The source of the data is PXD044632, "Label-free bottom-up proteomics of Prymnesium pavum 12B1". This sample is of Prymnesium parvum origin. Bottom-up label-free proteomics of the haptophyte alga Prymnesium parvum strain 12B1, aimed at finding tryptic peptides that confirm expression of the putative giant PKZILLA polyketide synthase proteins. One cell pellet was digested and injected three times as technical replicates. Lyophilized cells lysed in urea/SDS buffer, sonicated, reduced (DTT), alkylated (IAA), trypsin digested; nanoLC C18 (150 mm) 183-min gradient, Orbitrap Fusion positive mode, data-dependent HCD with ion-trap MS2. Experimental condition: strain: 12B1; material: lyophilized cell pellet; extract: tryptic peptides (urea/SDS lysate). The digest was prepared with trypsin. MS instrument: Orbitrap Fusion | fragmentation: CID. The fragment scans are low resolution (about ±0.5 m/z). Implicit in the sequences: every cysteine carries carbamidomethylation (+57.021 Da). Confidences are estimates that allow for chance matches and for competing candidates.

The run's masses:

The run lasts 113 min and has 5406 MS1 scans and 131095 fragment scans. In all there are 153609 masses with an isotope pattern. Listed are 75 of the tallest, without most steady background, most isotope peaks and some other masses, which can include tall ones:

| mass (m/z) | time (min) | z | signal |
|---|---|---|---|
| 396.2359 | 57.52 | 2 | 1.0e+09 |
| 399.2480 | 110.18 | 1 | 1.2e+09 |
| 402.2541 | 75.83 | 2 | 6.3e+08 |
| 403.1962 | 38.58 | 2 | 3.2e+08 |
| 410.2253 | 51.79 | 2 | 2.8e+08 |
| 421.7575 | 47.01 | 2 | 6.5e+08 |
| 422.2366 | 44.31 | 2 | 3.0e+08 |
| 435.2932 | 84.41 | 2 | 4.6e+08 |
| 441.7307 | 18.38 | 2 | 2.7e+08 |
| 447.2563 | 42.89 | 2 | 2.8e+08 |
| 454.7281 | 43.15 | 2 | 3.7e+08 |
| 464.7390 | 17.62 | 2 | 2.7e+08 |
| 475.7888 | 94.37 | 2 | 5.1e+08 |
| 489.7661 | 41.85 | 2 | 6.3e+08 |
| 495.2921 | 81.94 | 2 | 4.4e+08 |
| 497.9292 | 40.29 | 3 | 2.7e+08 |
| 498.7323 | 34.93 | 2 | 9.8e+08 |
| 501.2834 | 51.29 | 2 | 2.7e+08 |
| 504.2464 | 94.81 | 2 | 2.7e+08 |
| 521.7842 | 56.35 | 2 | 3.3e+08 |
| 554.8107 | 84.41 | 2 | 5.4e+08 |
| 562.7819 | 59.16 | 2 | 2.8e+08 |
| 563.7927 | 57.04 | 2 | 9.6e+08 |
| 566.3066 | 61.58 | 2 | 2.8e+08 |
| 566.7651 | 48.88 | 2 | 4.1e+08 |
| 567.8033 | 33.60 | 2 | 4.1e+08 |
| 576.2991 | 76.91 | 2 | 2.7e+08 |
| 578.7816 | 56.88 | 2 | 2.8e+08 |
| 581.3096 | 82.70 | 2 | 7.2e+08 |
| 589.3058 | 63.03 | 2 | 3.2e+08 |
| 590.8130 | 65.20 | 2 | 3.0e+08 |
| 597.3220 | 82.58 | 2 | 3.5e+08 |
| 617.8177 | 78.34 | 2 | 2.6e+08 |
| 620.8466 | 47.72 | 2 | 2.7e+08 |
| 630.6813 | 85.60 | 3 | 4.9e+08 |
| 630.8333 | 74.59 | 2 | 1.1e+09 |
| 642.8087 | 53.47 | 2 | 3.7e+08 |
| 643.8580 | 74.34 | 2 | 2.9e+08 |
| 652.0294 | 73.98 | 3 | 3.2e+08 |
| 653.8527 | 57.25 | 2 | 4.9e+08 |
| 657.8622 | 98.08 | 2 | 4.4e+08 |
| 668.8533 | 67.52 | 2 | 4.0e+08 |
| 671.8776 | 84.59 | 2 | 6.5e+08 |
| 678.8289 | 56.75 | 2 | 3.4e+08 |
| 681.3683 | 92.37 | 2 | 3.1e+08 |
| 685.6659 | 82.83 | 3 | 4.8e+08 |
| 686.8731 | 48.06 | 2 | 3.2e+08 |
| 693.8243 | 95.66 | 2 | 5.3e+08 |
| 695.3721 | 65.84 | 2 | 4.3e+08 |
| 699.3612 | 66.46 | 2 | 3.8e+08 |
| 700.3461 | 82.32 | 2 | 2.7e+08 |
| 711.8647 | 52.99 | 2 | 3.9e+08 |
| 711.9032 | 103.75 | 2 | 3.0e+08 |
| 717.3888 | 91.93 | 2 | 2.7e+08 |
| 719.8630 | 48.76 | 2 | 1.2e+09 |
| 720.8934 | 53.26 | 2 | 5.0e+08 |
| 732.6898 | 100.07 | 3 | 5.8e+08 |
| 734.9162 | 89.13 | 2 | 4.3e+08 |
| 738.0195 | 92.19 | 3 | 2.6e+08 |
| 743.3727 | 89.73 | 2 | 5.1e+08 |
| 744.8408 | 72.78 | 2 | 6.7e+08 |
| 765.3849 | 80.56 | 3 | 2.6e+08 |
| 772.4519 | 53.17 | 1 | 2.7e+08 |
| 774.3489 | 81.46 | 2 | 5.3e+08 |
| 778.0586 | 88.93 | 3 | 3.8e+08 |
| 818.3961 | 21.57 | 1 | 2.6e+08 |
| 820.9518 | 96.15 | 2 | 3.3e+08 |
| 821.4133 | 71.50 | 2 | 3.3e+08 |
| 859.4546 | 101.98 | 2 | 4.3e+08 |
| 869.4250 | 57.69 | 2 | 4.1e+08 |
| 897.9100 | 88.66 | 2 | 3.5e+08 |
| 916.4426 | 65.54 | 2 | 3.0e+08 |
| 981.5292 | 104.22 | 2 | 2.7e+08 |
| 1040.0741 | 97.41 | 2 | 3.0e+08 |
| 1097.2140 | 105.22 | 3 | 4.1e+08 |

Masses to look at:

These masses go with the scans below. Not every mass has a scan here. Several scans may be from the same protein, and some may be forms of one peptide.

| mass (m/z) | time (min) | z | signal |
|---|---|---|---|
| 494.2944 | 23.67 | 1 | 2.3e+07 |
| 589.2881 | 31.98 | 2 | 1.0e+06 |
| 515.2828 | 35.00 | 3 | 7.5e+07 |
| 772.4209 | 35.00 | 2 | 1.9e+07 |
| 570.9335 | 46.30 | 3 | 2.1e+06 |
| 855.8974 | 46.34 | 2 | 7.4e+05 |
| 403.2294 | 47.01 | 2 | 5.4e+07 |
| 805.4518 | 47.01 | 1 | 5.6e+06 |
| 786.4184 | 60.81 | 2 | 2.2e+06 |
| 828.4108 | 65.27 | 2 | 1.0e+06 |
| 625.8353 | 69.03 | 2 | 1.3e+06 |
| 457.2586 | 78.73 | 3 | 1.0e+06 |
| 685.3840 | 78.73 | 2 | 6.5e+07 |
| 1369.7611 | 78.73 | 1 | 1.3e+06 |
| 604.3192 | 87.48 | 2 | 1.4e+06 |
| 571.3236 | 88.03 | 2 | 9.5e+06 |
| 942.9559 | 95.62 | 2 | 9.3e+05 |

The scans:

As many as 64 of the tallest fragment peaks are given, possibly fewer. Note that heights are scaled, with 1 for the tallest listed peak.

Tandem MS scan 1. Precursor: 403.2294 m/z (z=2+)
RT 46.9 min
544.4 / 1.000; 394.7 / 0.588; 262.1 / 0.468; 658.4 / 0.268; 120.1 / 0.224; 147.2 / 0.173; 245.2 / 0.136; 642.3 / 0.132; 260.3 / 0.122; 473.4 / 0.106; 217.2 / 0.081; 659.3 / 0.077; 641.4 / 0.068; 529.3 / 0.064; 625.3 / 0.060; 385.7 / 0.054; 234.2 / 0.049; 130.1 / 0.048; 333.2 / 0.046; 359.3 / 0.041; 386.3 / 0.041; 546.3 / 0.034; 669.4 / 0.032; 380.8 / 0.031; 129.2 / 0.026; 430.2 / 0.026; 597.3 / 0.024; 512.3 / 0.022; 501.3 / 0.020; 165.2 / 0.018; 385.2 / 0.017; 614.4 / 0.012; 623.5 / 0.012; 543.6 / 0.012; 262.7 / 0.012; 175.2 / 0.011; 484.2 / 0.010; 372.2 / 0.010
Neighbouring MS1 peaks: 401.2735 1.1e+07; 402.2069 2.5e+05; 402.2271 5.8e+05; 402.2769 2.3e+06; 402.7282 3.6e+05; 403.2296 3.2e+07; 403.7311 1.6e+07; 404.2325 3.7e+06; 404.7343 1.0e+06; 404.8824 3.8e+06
Possible peptides: {"FNANVLK": "near certain"}
Marked peaks:
y5	544.4
precursor-H2O^2+	394.7
b2	262.1
y6	658.4
y1	147.2
b2-NH3	245.2
b6-NH3	642.3
y2	260.3
y4	473.4
b6	659.3
b5-NH3	529.3
a2	234.2
y1-NH3	130.1
b3	333.2
y3	359.3
b5	546.3
y1-H2O	129.2
b4-NH3	430.2

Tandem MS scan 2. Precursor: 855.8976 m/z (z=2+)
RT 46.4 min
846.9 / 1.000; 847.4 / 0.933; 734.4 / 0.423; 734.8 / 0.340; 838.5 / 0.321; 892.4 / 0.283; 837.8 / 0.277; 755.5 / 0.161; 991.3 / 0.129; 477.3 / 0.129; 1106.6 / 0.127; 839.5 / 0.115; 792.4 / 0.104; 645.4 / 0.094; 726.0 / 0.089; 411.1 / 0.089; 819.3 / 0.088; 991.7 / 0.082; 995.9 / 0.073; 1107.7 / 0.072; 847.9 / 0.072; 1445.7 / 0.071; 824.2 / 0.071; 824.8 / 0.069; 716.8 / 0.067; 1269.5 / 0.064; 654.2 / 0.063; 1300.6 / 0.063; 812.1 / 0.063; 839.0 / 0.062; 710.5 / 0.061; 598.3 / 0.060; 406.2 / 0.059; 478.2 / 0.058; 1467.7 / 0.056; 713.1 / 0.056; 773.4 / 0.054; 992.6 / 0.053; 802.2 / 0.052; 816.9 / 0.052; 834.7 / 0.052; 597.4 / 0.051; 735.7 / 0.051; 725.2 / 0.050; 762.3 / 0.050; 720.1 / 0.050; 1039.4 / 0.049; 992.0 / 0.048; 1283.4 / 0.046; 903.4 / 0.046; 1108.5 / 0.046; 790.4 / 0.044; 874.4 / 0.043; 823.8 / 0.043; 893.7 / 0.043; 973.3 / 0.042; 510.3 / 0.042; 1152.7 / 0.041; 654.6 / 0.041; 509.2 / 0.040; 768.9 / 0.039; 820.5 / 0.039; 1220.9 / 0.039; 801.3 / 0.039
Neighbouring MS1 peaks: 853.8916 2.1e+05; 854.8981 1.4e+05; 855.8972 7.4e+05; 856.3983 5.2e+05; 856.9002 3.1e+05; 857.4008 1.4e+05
Possible peptides: {"ENPTYDVHTGSVYTK": "near certain"}
Marked peaks:
precursor-H2O^2+	846.9
y13^2+	734.4
y8	892.4
y7	755.5
y9	991.3
y10	1106.6
y3	411.1
b7	819.3
y10 isotope	1107.7
b13-H2O	1445.7
y11	1269.5
y6	654.2
b12	1300.6
y13	1467.7
b7-NH3	802.2
y5	597.4
b9-H2O	1039.4
b12-NH3	1283.4
y8-H2O	874.4
y4	510.3
b7-H2O	801.3

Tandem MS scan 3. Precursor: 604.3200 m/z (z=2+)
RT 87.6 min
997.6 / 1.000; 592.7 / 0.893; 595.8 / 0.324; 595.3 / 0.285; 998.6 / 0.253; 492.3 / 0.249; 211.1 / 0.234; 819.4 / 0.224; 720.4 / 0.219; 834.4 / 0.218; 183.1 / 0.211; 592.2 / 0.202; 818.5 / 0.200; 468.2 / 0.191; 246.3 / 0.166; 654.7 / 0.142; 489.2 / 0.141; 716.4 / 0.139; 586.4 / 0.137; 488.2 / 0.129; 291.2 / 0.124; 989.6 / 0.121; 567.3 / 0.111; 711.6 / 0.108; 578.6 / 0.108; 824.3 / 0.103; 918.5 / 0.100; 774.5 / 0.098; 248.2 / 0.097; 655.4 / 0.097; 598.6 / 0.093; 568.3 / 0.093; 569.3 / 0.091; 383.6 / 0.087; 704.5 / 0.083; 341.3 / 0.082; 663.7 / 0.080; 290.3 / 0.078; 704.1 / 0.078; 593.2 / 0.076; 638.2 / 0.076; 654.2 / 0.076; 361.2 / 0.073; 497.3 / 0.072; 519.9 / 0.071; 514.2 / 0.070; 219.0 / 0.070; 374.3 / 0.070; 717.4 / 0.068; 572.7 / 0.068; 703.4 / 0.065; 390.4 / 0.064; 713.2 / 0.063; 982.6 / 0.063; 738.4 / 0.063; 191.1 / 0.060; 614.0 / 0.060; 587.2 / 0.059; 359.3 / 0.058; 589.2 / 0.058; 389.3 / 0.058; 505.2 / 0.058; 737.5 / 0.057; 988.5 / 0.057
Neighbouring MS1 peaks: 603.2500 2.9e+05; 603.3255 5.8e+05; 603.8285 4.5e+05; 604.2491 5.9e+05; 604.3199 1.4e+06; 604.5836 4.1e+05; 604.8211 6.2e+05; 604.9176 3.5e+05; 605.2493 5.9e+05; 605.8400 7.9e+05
Possible peptides: {"SSATRISATSAR": "toss-up"}
Marked peaks:
y6	592.7
precursor-H2O^2+	595.8
y2 or b3	246.3
b8	774.5
b6-H2O	598.6
b7	703.4
y5	505.2

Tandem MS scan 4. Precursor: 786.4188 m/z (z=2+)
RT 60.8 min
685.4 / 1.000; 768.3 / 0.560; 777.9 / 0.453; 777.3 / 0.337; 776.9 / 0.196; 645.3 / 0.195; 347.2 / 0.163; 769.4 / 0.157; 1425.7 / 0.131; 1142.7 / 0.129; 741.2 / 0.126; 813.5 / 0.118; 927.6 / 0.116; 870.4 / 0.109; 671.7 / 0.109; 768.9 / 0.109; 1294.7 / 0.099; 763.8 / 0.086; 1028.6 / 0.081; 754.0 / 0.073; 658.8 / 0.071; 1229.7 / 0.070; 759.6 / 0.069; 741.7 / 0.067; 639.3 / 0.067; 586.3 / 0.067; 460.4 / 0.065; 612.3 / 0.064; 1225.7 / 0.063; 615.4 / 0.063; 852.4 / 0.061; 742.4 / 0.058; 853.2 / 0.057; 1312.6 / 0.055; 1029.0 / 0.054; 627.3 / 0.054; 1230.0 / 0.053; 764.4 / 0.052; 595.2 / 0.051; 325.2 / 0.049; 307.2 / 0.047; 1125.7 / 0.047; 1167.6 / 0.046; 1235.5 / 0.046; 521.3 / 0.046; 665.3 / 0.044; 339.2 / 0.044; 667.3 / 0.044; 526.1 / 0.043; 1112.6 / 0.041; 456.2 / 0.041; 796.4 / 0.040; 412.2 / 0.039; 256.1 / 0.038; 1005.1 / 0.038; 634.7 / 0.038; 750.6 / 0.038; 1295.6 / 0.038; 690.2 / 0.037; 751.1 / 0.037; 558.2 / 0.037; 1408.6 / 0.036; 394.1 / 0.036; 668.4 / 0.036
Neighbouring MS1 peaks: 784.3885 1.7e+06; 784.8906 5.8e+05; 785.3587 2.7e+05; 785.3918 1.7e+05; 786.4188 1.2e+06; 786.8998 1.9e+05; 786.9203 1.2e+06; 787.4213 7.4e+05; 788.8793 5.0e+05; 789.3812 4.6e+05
Possible peptides: {"[+27.9949]-LNSSNTNKPQLSIK": "very likely"}
Marked peaks:
y6	685.4
precursor-H2O^2+	777.3
b6	645.3
y3	347.2
b13	1425.7
y10	1142.7
b7-H2O	741.2
y7	813.5
y8	927.6
b8-NH3	870.4
b12-H2O	1294.7
y9	1028.6
y12^2+	658.8
y11	1229.7
y4	460.4
b11	1225.7
y11^2+	615.4
b12	1312.6
b6-H2O	627.3
b3-H2O	325.2
y6-H2O	667.3
b10	1112.6
y7-NH3	796.4
b4-H2O	412.2
b2	256.1

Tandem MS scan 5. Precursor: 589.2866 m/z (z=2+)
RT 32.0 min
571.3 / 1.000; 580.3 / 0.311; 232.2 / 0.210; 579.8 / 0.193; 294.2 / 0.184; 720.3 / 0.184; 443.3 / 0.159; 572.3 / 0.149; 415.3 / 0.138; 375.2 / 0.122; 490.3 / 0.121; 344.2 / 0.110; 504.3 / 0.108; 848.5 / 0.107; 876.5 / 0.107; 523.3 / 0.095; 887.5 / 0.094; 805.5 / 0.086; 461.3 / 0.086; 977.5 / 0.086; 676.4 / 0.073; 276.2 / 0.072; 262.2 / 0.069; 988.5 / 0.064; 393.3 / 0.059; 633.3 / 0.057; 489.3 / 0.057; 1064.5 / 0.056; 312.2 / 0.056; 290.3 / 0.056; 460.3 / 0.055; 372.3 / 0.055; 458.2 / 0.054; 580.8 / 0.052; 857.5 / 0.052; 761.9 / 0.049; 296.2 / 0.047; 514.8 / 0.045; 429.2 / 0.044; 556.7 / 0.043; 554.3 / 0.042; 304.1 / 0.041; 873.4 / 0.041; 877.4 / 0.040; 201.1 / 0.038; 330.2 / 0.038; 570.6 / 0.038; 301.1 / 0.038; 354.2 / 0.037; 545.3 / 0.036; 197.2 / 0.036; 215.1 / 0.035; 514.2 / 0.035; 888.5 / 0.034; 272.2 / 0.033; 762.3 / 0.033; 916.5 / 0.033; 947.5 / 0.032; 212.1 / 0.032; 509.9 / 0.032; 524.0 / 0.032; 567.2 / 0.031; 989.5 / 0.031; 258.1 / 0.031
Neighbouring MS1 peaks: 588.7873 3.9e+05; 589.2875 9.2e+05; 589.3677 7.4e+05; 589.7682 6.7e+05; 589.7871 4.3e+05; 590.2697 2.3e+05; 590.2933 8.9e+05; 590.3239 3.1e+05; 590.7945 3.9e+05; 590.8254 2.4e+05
Possible peptides: {"LSEQSEELSR": "near certain"}
Marked peaks:
precursor-H2O^2+	580.3
y6	720.3
y3	375.2
y4	504.3
y7	848.5
y8	977.5
y2	262.2
y5	633.3
y8^2+	489.3
y9	1064.5
b3-H2O	312.2
b4	458.2
b2	201.1
b3	330.2
b5	545.3
b8	916.5

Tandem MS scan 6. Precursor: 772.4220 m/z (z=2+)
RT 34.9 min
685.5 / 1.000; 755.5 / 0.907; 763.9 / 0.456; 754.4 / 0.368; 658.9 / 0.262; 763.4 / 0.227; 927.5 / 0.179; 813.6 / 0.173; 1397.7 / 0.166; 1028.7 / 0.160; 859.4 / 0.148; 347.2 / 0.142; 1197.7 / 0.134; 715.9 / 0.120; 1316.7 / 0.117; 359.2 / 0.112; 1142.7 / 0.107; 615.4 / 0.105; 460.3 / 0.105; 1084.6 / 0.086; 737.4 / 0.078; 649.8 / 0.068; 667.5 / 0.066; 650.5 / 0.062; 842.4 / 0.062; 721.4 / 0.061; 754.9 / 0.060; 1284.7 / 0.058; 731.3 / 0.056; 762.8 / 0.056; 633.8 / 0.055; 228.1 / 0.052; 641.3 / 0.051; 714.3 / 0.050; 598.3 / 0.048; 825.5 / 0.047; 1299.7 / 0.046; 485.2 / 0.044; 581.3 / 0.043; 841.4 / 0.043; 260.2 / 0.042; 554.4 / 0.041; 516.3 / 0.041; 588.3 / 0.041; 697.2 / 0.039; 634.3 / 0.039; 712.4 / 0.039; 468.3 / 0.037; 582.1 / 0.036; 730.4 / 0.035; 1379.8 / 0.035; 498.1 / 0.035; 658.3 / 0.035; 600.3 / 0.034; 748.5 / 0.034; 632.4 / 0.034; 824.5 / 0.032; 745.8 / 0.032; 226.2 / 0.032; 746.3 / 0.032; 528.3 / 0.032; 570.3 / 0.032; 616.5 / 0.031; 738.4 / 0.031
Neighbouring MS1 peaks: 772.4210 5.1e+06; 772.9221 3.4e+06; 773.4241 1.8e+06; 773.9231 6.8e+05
Against scan 4, this peptide measures about 27.99 Da lighter. Shared peaks include scan 4's y4, y6, y7, y8, y9, y10, y11^2+ and y12^2+. Moved by the same mass: that scan's b2 to 228.1, b10 to 1084.6, b11 to 1197.7, b12 to 1284.7, b13 to 1397.7.
Possible peptides: {"LNSSNTNKPQLSIK": "near certain"}
Marked peaks:
y6	685.5
precursor-H2O^2+	763.9
y12^2+	658.9
y8	927.5
y7	813.6
b13	1397.7
y9	1028.7
b8	859.4
y3	347.2
b11	1197.7
y13^2+	715.9
y12	1316.7
y10	1142.7
y11^2+	615.4
y4	460.3
b10	1084.6
y6-H2O	667.5
b8-NH3	842.4
b12	1284.7
b7	731.3
b2	228.1
b7-NH3	714.3
y12-NH3	1299.7
b8-H2O	841.4
y2	260.2
b5	516.3
y5	588.3
b13-H2O	1379.8
b6-NH3	600.3

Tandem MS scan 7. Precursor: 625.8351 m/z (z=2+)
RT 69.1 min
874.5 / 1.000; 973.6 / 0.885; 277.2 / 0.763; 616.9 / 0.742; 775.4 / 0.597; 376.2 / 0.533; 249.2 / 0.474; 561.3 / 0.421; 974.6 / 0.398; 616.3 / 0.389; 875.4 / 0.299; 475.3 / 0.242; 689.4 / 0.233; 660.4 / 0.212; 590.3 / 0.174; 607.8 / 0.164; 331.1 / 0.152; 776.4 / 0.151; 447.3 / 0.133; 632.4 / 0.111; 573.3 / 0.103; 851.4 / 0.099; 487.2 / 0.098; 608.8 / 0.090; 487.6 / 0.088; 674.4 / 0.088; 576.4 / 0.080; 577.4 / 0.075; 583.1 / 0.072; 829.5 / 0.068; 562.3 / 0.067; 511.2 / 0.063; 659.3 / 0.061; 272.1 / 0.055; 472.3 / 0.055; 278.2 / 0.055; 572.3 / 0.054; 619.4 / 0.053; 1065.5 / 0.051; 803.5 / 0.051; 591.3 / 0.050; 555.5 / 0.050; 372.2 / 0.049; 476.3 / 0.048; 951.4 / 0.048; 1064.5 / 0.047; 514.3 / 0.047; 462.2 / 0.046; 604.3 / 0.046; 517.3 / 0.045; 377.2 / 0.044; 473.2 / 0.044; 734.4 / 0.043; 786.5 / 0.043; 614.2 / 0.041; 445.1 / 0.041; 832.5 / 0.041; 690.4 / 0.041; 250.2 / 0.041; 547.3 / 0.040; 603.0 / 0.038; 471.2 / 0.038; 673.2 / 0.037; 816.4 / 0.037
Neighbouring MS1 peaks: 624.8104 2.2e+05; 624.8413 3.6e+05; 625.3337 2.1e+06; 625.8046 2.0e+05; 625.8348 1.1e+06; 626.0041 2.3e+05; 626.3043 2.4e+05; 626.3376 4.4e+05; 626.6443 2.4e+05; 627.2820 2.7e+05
Possible peptides: unassigned

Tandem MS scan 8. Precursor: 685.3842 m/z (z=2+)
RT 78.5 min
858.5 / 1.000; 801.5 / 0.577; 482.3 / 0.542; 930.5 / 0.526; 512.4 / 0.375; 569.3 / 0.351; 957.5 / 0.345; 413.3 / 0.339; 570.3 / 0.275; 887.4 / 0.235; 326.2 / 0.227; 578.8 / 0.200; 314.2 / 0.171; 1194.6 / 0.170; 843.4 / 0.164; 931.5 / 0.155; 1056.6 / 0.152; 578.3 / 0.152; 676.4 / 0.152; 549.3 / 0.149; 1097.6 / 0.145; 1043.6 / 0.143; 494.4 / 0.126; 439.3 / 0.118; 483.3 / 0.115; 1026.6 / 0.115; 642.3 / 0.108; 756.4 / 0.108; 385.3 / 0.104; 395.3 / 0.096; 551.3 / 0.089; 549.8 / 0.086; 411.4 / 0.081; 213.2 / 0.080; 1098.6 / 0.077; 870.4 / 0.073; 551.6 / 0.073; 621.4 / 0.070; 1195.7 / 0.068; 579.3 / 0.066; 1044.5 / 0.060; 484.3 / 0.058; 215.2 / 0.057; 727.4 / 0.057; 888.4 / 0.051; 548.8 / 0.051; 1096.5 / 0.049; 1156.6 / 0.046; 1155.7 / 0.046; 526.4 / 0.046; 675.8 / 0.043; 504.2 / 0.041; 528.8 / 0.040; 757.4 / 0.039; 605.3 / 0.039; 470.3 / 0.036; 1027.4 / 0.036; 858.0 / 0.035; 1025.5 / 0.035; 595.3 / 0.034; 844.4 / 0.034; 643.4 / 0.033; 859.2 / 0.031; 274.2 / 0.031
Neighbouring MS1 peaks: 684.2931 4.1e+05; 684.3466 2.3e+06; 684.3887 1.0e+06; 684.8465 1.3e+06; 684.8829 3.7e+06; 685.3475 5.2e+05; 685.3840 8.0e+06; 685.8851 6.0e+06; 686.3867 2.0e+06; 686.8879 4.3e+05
Possible peptides: {"TLVVVGPVTDDVR": "near certain"}
Marked peaks:
y8	858.5
y7	801.5
b5	512.4
b6	569.3
y9	957.5
b4	413.3
y11^2+	578.8
b3	314.2
y10	1056.6
precursor-H2O^2+	676.4
b5-H2O	494.4
a4	385.3
b4-H2O	395.3
b12	1195.7
b2	215.2
b11	1096.5
y11	1155.7
y4	504.2
y10^2+	528.8
y5	605.3
y9-H2O^2+	470.3
y2	274.2

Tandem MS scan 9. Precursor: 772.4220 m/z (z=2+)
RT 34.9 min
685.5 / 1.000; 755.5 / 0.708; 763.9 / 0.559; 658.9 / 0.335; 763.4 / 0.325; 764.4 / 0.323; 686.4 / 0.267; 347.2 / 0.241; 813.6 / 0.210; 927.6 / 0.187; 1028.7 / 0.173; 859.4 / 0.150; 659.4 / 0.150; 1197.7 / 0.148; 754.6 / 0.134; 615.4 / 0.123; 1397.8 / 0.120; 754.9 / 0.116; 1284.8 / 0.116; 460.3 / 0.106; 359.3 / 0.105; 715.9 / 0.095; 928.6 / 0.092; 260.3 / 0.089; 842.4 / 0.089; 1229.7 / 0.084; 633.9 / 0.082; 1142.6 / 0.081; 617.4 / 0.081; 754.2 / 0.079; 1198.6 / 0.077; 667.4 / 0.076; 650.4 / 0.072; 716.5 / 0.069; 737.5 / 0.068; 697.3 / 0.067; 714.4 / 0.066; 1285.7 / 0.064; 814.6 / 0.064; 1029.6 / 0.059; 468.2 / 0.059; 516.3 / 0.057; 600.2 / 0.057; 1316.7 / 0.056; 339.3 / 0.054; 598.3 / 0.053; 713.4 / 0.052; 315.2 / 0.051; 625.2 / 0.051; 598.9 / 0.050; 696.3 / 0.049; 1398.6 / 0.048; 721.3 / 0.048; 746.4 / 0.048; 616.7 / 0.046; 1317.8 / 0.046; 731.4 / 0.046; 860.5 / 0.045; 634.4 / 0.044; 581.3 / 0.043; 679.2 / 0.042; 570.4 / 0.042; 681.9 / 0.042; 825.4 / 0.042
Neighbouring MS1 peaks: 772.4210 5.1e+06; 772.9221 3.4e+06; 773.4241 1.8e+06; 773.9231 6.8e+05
The same precursor as scan 6 and at about the same time. The peaks in common include scan 6's y7, y8, y9, y10, y11^2+, y12, y12^2+ and y13^2+.
Possible peptides: {"LNSSNTNKPQLSIK": "near certain"}
Marked peaks:
y6	685.5
precursor-H2O^2+	763.9
y12^2+	658.9
y6 isotope	686.4
y3	347.2
y7	813.6
y8	927.6
y9	1028.7
b8	859.4
b11	1197.7
y11^2+	615.4
b13	1397.8
b12	1284.8
y4	460.3
y13^2+	715.9
y8 isotope	928.6
y2	260.3
b8-NH3	842.4
y11	1229.7
y10	1142.6
b6	617.4
b11 isotope	1198.6
y6-H2O	667.4
b7-NH3	714.4
b12 isotope	1285.7
y7 isotope	814.6
y9 isotope	1029.6
b5	516.3
b6-NH3	600.2
y12	1316.7
b7-H2O	713.4
b3	315.2
y12 isotope	1317.8
b7	731.4
b8 isotope	860.5
y5-H2O	570.4

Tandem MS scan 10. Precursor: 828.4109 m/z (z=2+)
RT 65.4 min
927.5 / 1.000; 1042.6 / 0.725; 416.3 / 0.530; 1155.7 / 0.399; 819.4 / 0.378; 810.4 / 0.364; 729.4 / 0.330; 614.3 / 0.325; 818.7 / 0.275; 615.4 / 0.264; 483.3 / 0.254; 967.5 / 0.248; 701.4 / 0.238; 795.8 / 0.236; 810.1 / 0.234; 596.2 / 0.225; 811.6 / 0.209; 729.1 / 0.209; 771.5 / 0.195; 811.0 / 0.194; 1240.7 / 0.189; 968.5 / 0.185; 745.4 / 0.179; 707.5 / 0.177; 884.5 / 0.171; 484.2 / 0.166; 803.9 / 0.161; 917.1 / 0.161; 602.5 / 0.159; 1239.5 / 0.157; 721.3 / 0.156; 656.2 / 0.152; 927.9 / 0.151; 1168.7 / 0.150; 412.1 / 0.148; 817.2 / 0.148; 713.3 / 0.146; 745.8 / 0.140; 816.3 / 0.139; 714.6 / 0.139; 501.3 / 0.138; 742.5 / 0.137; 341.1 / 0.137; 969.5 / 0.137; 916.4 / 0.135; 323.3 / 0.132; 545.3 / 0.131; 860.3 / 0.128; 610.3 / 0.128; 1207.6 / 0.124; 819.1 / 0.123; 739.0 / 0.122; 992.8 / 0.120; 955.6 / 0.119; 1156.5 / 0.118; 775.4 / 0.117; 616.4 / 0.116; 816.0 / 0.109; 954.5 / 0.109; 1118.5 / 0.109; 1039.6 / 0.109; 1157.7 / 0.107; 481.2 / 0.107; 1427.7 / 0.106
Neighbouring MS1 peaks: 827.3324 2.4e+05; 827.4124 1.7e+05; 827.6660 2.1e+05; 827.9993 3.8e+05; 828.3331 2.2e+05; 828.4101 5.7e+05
Possible peptides: {"ETQAALDPEVGAAEVR": "very likely"}
Marked peaks:
y9	927.5
y10	1042.6
y11	1155.7
precursor-H2O^2+	819.4
b7	729.4
b6	614.3
b5-H2O	483.3
y7 or a7	701.4
b6-H2O	596.2
y6	602.5
b4-H2O	412.1
b5	501.3
b3-H2O	341.1
y5	545.3
b9	955.6

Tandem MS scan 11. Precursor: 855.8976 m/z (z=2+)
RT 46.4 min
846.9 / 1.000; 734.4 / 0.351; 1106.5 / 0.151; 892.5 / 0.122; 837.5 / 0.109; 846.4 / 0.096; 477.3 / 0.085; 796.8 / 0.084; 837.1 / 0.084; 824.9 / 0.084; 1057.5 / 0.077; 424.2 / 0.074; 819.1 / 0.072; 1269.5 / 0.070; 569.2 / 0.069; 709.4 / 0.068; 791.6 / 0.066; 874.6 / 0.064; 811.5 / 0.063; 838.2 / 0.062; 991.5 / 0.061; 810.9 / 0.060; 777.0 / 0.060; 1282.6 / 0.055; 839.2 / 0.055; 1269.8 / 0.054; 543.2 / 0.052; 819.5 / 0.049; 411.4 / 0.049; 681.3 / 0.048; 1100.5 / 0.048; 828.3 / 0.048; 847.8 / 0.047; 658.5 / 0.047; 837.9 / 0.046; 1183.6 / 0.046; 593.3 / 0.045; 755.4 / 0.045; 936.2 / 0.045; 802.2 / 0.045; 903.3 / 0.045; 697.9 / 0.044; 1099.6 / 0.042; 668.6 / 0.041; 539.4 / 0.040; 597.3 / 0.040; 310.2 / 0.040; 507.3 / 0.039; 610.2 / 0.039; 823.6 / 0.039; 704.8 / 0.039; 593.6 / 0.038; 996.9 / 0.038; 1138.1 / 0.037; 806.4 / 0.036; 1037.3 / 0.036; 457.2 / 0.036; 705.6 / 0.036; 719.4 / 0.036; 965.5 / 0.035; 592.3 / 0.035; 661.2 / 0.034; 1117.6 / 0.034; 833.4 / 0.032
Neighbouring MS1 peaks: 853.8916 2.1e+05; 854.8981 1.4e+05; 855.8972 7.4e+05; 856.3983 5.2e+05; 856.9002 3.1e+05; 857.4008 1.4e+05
The same precursor as scan 2 and at about the same time. The peaks in common include that scan's y3, y5, y7, y8, y9, y10, y11 and y13^2+.
Possible peptides: {"ENPTYDVHTGSVYTK": "near certain"}
Marked peaks:
precursor-H2O^2+	846.9
y13^2+	734.4
y10	1106.5
y8	892.5
b9	1057.5
b4-H2O	424.2
y11	1269.5
y9	991.5
b12-H2O	1282.6
y3	411.4
b11-H2O	1183.6
y7	755.4
b7-NH3	802.2
y5	597.3

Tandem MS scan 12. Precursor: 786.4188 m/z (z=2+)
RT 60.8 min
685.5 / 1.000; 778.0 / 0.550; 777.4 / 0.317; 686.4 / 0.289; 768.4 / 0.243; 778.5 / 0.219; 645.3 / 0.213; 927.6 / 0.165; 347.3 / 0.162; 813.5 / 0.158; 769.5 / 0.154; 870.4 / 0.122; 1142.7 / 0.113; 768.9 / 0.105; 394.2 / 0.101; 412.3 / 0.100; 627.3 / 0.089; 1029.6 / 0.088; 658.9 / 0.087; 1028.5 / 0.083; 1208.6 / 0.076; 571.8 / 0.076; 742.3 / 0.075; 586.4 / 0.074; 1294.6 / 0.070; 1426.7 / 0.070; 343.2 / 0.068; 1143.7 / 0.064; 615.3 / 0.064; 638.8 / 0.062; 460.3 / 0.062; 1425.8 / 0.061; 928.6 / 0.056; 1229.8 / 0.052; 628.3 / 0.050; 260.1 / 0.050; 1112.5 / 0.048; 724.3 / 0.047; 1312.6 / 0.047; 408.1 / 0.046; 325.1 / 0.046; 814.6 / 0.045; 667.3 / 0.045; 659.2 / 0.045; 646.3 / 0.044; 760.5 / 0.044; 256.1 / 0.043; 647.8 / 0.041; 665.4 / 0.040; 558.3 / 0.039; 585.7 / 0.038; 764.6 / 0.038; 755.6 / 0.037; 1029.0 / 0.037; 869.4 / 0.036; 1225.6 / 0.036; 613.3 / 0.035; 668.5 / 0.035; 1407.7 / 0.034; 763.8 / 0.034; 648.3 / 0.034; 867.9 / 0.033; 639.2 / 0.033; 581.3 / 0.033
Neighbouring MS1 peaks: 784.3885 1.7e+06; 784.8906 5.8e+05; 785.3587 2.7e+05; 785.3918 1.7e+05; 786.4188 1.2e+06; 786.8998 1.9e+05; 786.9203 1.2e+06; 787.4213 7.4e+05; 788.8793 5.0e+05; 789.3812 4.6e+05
Same precursor as scan 4 and at about the same time. Recurring here: scan 4's y4, y6, y7, y8, y9, y10, y11 and y12^2+.
Possible peptides: {"[+27.9949]-LNSSNTNKPQLSIK": "very likely"}
Marked peaks:
y6	685.5
precursor-H2O^2+	777.4
y6 isotope	686.4
b6	645.3
y8	927.6
y3	347.3
y7	813.5
b8-NH3	870.4
y10	1142.7
b4-H2O	412.3
b6-H2O	627.3
y12^2+	658.9
y9	1028.5
b11-NH3	1208.6
b7-NH3	742.3
b12-H2O	1294.6
b3	343.2
y10 isotope	1143.7
y4	460.3
b13	1425.8
y8 isotope	928.6
y11	1229.8
y2	260.1
b10	1112.5
b12	1312.6
b3-H2O	325.1
y7 isotope	814.6
b6 isotope	646.3
b2	256.1
b8-H2O	869.4
b11	1225.6
b13-H2O	1407.7

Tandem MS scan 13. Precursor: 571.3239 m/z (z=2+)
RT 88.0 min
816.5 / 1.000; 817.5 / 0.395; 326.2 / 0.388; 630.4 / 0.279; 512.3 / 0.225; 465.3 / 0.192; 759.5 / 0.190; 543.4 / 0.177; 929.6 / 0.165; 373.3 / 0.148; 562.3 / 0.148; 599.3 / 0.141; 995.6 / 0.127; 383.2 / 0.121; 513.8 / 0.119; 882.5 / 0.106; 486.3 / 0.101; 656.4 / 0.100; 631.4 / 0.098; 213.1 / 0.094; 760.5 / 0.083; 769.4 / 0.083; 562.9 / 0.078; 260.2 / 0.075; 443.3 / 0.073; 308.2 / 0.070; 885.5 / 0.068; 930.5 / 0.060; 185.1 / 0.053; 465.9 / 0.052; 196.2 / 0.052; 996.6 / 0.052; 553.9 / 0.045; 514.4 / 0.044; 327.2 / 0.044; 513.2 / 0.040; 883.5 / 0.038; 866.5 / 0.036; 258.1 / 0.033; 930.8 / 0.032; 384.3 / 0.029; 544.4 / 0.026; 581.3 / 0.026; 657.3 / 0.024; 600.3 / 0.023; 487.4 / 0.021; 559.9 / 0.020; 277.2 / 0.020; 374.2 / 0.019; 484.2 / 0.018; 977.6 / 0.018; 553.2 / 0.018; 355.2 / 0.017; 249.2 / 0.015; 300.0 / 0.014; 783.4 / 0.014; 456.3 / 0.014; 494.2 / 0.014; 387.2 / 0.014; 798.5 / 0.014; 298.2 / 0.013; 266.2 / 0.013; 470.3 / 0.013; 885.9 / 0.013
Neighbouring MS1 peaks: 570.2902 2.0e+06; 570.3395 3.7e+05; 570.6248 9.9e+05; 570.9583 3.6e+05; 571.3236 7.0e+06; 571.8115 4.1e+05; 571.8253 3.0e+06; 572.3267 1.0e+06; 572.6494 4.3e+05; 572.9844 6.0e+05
Possible peptides: {"DPLGESGLLLK": "near certain"}
Marked peaks:
y8	816.5
y8 isotope	817.5
b3	326.2
y6	630.4
b5	512.3
y9^2+	465.3
y7	759.5
y5	543.4
y9	929.6
y3	373.3
precursor-H2O^2+	562.3
b6	599.3
b10	995.6
b4	383.2
y10^2+	513.8
b9	882.5
y4	486.3
b7	656.4
y6 isotope	631.4
b2	213.1
y7 isotope	760.5
b8	769.4
y2	260.2
b3-H2O	308.2
y9 isotope	930.5
a2	185.1
b10 isotope	996.6
b5 isotope	513.2
b9 isotope	883.5
b4 isotope	384.3
y5 isotope	544.4
b6-H2O	581.3
b7 isotope	657.3
b6 isotope	600.3
y4 isotope	487.4
y3 isotope	374.2

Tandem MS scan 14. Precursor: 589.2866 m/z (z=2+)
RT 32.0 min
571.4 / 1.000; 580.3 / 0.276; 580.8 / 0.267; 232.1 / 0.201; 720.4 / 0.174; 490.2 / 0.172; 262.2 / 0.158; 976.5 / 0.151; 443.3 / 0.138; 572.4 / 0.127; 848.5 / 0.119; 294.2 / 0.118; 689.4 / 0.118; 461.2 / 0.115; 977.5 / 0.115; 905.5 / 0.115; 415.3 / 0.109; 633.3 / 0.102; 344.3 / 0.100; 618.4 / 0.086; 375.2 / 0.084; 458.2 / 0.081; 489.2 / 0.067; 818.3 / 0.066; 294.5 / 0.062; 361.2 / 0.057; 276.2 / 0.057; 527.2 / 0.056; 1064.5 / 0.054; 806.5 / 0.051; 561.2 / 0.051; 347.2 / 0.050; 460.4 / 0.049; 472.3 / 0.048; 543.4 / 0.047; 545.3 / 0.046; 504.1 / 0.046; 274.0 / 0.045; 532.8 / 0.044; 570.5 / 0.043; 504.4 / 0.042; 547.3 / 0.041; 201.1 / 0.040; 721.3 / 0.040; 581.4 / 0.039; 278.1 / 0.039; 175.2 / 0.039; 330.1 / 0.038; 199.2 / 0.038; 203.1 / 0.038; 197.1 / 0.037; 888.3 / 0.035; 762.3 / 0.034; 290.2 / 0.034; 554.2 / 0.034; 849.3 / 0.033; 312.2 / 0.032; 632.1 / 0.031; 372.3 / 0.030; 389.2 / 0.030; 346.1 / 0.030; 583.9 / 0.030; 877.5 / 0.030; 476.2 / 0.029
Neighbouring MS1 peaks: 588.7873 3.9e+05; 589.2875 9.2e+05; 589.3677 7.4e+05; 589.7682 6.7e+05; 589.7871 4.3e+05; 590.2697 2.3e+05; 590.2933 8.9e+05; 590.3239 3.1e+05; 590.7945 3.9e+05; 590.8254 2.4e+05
The same precursor as scan 5 and at about the same time. Shared peaks include scan 5's y2, y3, y5, y6, y7, y8, y8^2+ and y9.
Possible peptides: {"LSEQSEELSR": "near certain"}
Marked peaks:
precursor-H2O^2+	580.3
y6	720.4
y2	262.2
y7	848.5
y8	977.5
y5	633.3
y3	375.2
b4	458.2
y8^2+	489.2
b5-H2O	527.2
y9	1064.5
b5	545.3
y9^2+	532.8
b2	201.1
y6 isotope	721.3
y1	175.2
b3	330.1
y7 isotope	849.3
b3-H2O	312.2

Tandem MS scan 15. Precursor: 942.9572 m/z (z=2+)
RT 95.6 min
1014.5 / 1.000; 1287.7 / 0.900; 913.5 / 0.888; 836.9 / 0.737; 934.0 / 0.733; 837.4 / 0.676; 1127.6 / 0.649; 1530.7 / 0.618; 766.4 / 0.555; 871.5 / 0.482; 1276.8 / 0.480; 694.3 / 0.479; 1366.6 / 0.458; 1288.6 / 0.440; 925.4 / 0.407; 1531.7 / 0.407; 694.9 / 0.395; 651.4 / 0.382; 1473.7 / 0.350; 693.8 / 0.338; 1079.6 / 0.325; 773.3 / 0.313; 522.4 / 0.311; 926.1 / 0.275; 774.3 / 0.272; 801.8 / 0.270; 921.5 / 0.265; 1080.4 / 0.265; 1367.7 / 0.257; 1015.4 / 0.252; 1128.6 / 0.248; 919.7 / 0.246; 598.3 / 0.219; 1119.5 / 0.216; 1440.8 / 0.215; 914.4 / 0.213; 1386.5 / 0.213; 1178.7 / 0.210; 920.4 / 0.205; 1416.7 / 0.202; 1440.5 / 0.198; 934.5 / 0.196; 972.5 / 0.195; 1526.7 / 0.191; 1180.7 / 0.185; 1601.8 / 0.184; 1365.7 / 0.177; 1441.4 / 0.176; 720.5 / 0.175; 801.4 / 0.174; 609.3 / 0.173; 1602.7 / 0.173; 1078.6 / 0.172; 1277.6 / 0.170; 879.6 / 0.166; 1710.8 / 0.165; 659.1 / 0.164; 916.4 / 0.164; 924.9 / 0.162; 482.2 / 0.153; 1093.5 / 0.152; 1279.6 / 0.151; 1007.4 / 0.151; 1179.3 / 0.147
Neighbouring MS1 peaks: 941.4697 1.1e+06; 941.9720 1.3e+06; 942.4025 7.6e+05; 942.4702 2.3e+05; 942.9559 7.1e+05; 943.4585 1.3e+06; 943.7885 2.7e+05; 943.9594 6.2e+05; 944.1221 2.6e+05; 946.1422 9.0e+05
Possible peptides: {"IVAAGGECLTFDEYALR": "near certain"}
Marked peaks:
y8	1014.5
y10	1287.7
y7	913.5
y15^2+	836.9
precursor-H2O^2+	934.0
y9	1127.6
y13	1530.7
y6	766.4
b9	871.5
y10 isotope	1288.6
y13 isotope	1531.7
y5	651.4
y12	1473.7
y4	522.4
y8 isotope	1015.4
y9 isotope	1128.6
b7	598.3
b11	1119.5
y7 isotope	914.4
y11	1416.7
b10	972.5
b14	1526.7
y14	1601.8
y14^2+	801.4
y14 isotope	1602.7
b16	1710.8

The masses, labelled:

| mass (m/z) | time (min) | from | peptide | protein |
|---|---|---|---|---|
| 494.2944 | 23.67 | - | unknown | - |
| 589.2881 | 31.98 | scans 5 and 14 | LSEQSEELSR | Coiled-coil domain-containing protein 40 (A0AB34IAQ2) |
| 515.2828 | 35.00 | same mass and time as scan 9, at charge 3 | LNSSNTNKPQLSIK | Large ribosomal subunit protein uL15/eL18 domain-containing protein (A0AB34J2N5) |
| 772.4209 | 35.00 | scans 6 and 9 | LNSSNTNKPQLSIK | Large ribosomal subunit protein uL15/eL18 domain-containing protein (A0AB34J2N5) |
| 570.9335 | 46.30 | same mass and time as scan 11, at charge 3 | ENPTYDVHTGSVYTK | J domain-containing protein (A0AB34IM25) |
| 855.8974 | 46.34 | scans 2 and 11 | ENPTYDVHTGSVYTK | J domain-containing protein (A0AB34IM25) |
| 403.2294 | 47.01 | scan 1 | FNANVLK | Large ribosomal subunit protein uL15/eL18 domain-containing protein (A0AB34J2N5) |
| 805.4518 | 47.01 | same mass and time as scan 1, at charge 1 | FNANVLK | Large ribosomal subunit protein uL15/eL18 domain-containing protein (A0AB34J2N5) |
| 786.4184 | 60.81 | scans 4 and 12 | [+27.9949]-LNSSNTNKPQLSIK | Large ribosomal subunit protein uL15/eL18 domain-containing protein (A0AB34J2N5) |
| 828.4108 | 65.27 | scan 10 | ETQAALDPEVGAAEVR | Coiled-coil domain-containing protein 40 (A0AB34IAQ2) |
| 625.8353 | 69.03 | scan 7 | unknown | - |
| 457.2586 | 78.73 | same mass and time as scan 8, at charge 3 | TLVVVGPVTDDVR | Large ribosomal subunit protein uL15/eL18 domain-containing protein (A0AB34J2N5) |
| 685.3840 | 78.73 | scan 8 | TLVVVGPVTDDVR | Large ribosomal subunit protein uL15/eL18 domain-containing protein (A0AB34J2N5) |
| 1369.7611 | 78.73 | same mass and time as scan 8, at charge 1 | TLVVVGPVTDDVR | Large ribosomal subunit protein uL15/eL18 domain-containing protein (A0AB34J2N5) |
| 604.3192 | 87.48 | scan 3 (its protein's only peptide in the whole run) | SSATRISATSAR (uncertain) | IPT/TIG domain-containing protein (A0AB34IP45), if the peptide is right (rests on one peptide) |
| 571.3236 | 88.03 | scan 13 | DPLGESGLLLK | Large ribosomal subunit protein uL15/eL18 domain-containing protein (A0AB34J2N5) |
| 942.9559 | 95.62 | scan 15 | IVAAGGECLTFDEYALR | Large ribosomal subunit protein uL15/eL18 domain-containing protein (A0AB34J2N5) |

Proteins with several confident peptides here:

- Scans 1, 4, 6, 8, 9, 12, 13 and 15: 5 peptides of Large ribosomal subunit protein uL15/eL18 domain-containing protein (AB1Y20_005799, A0AB34J2N5). These scans cover residues 46-52, 54-67, 82-94 and 116-143 of its 190 residues.
- Scans 5, 10 and 14: 2 peptides of Coiled-coil domain-containing protein 40 (AB1Y20_016638, A0AB34IAQ2). These scans cover residues 34-43 and 648-663 of its 865 residues.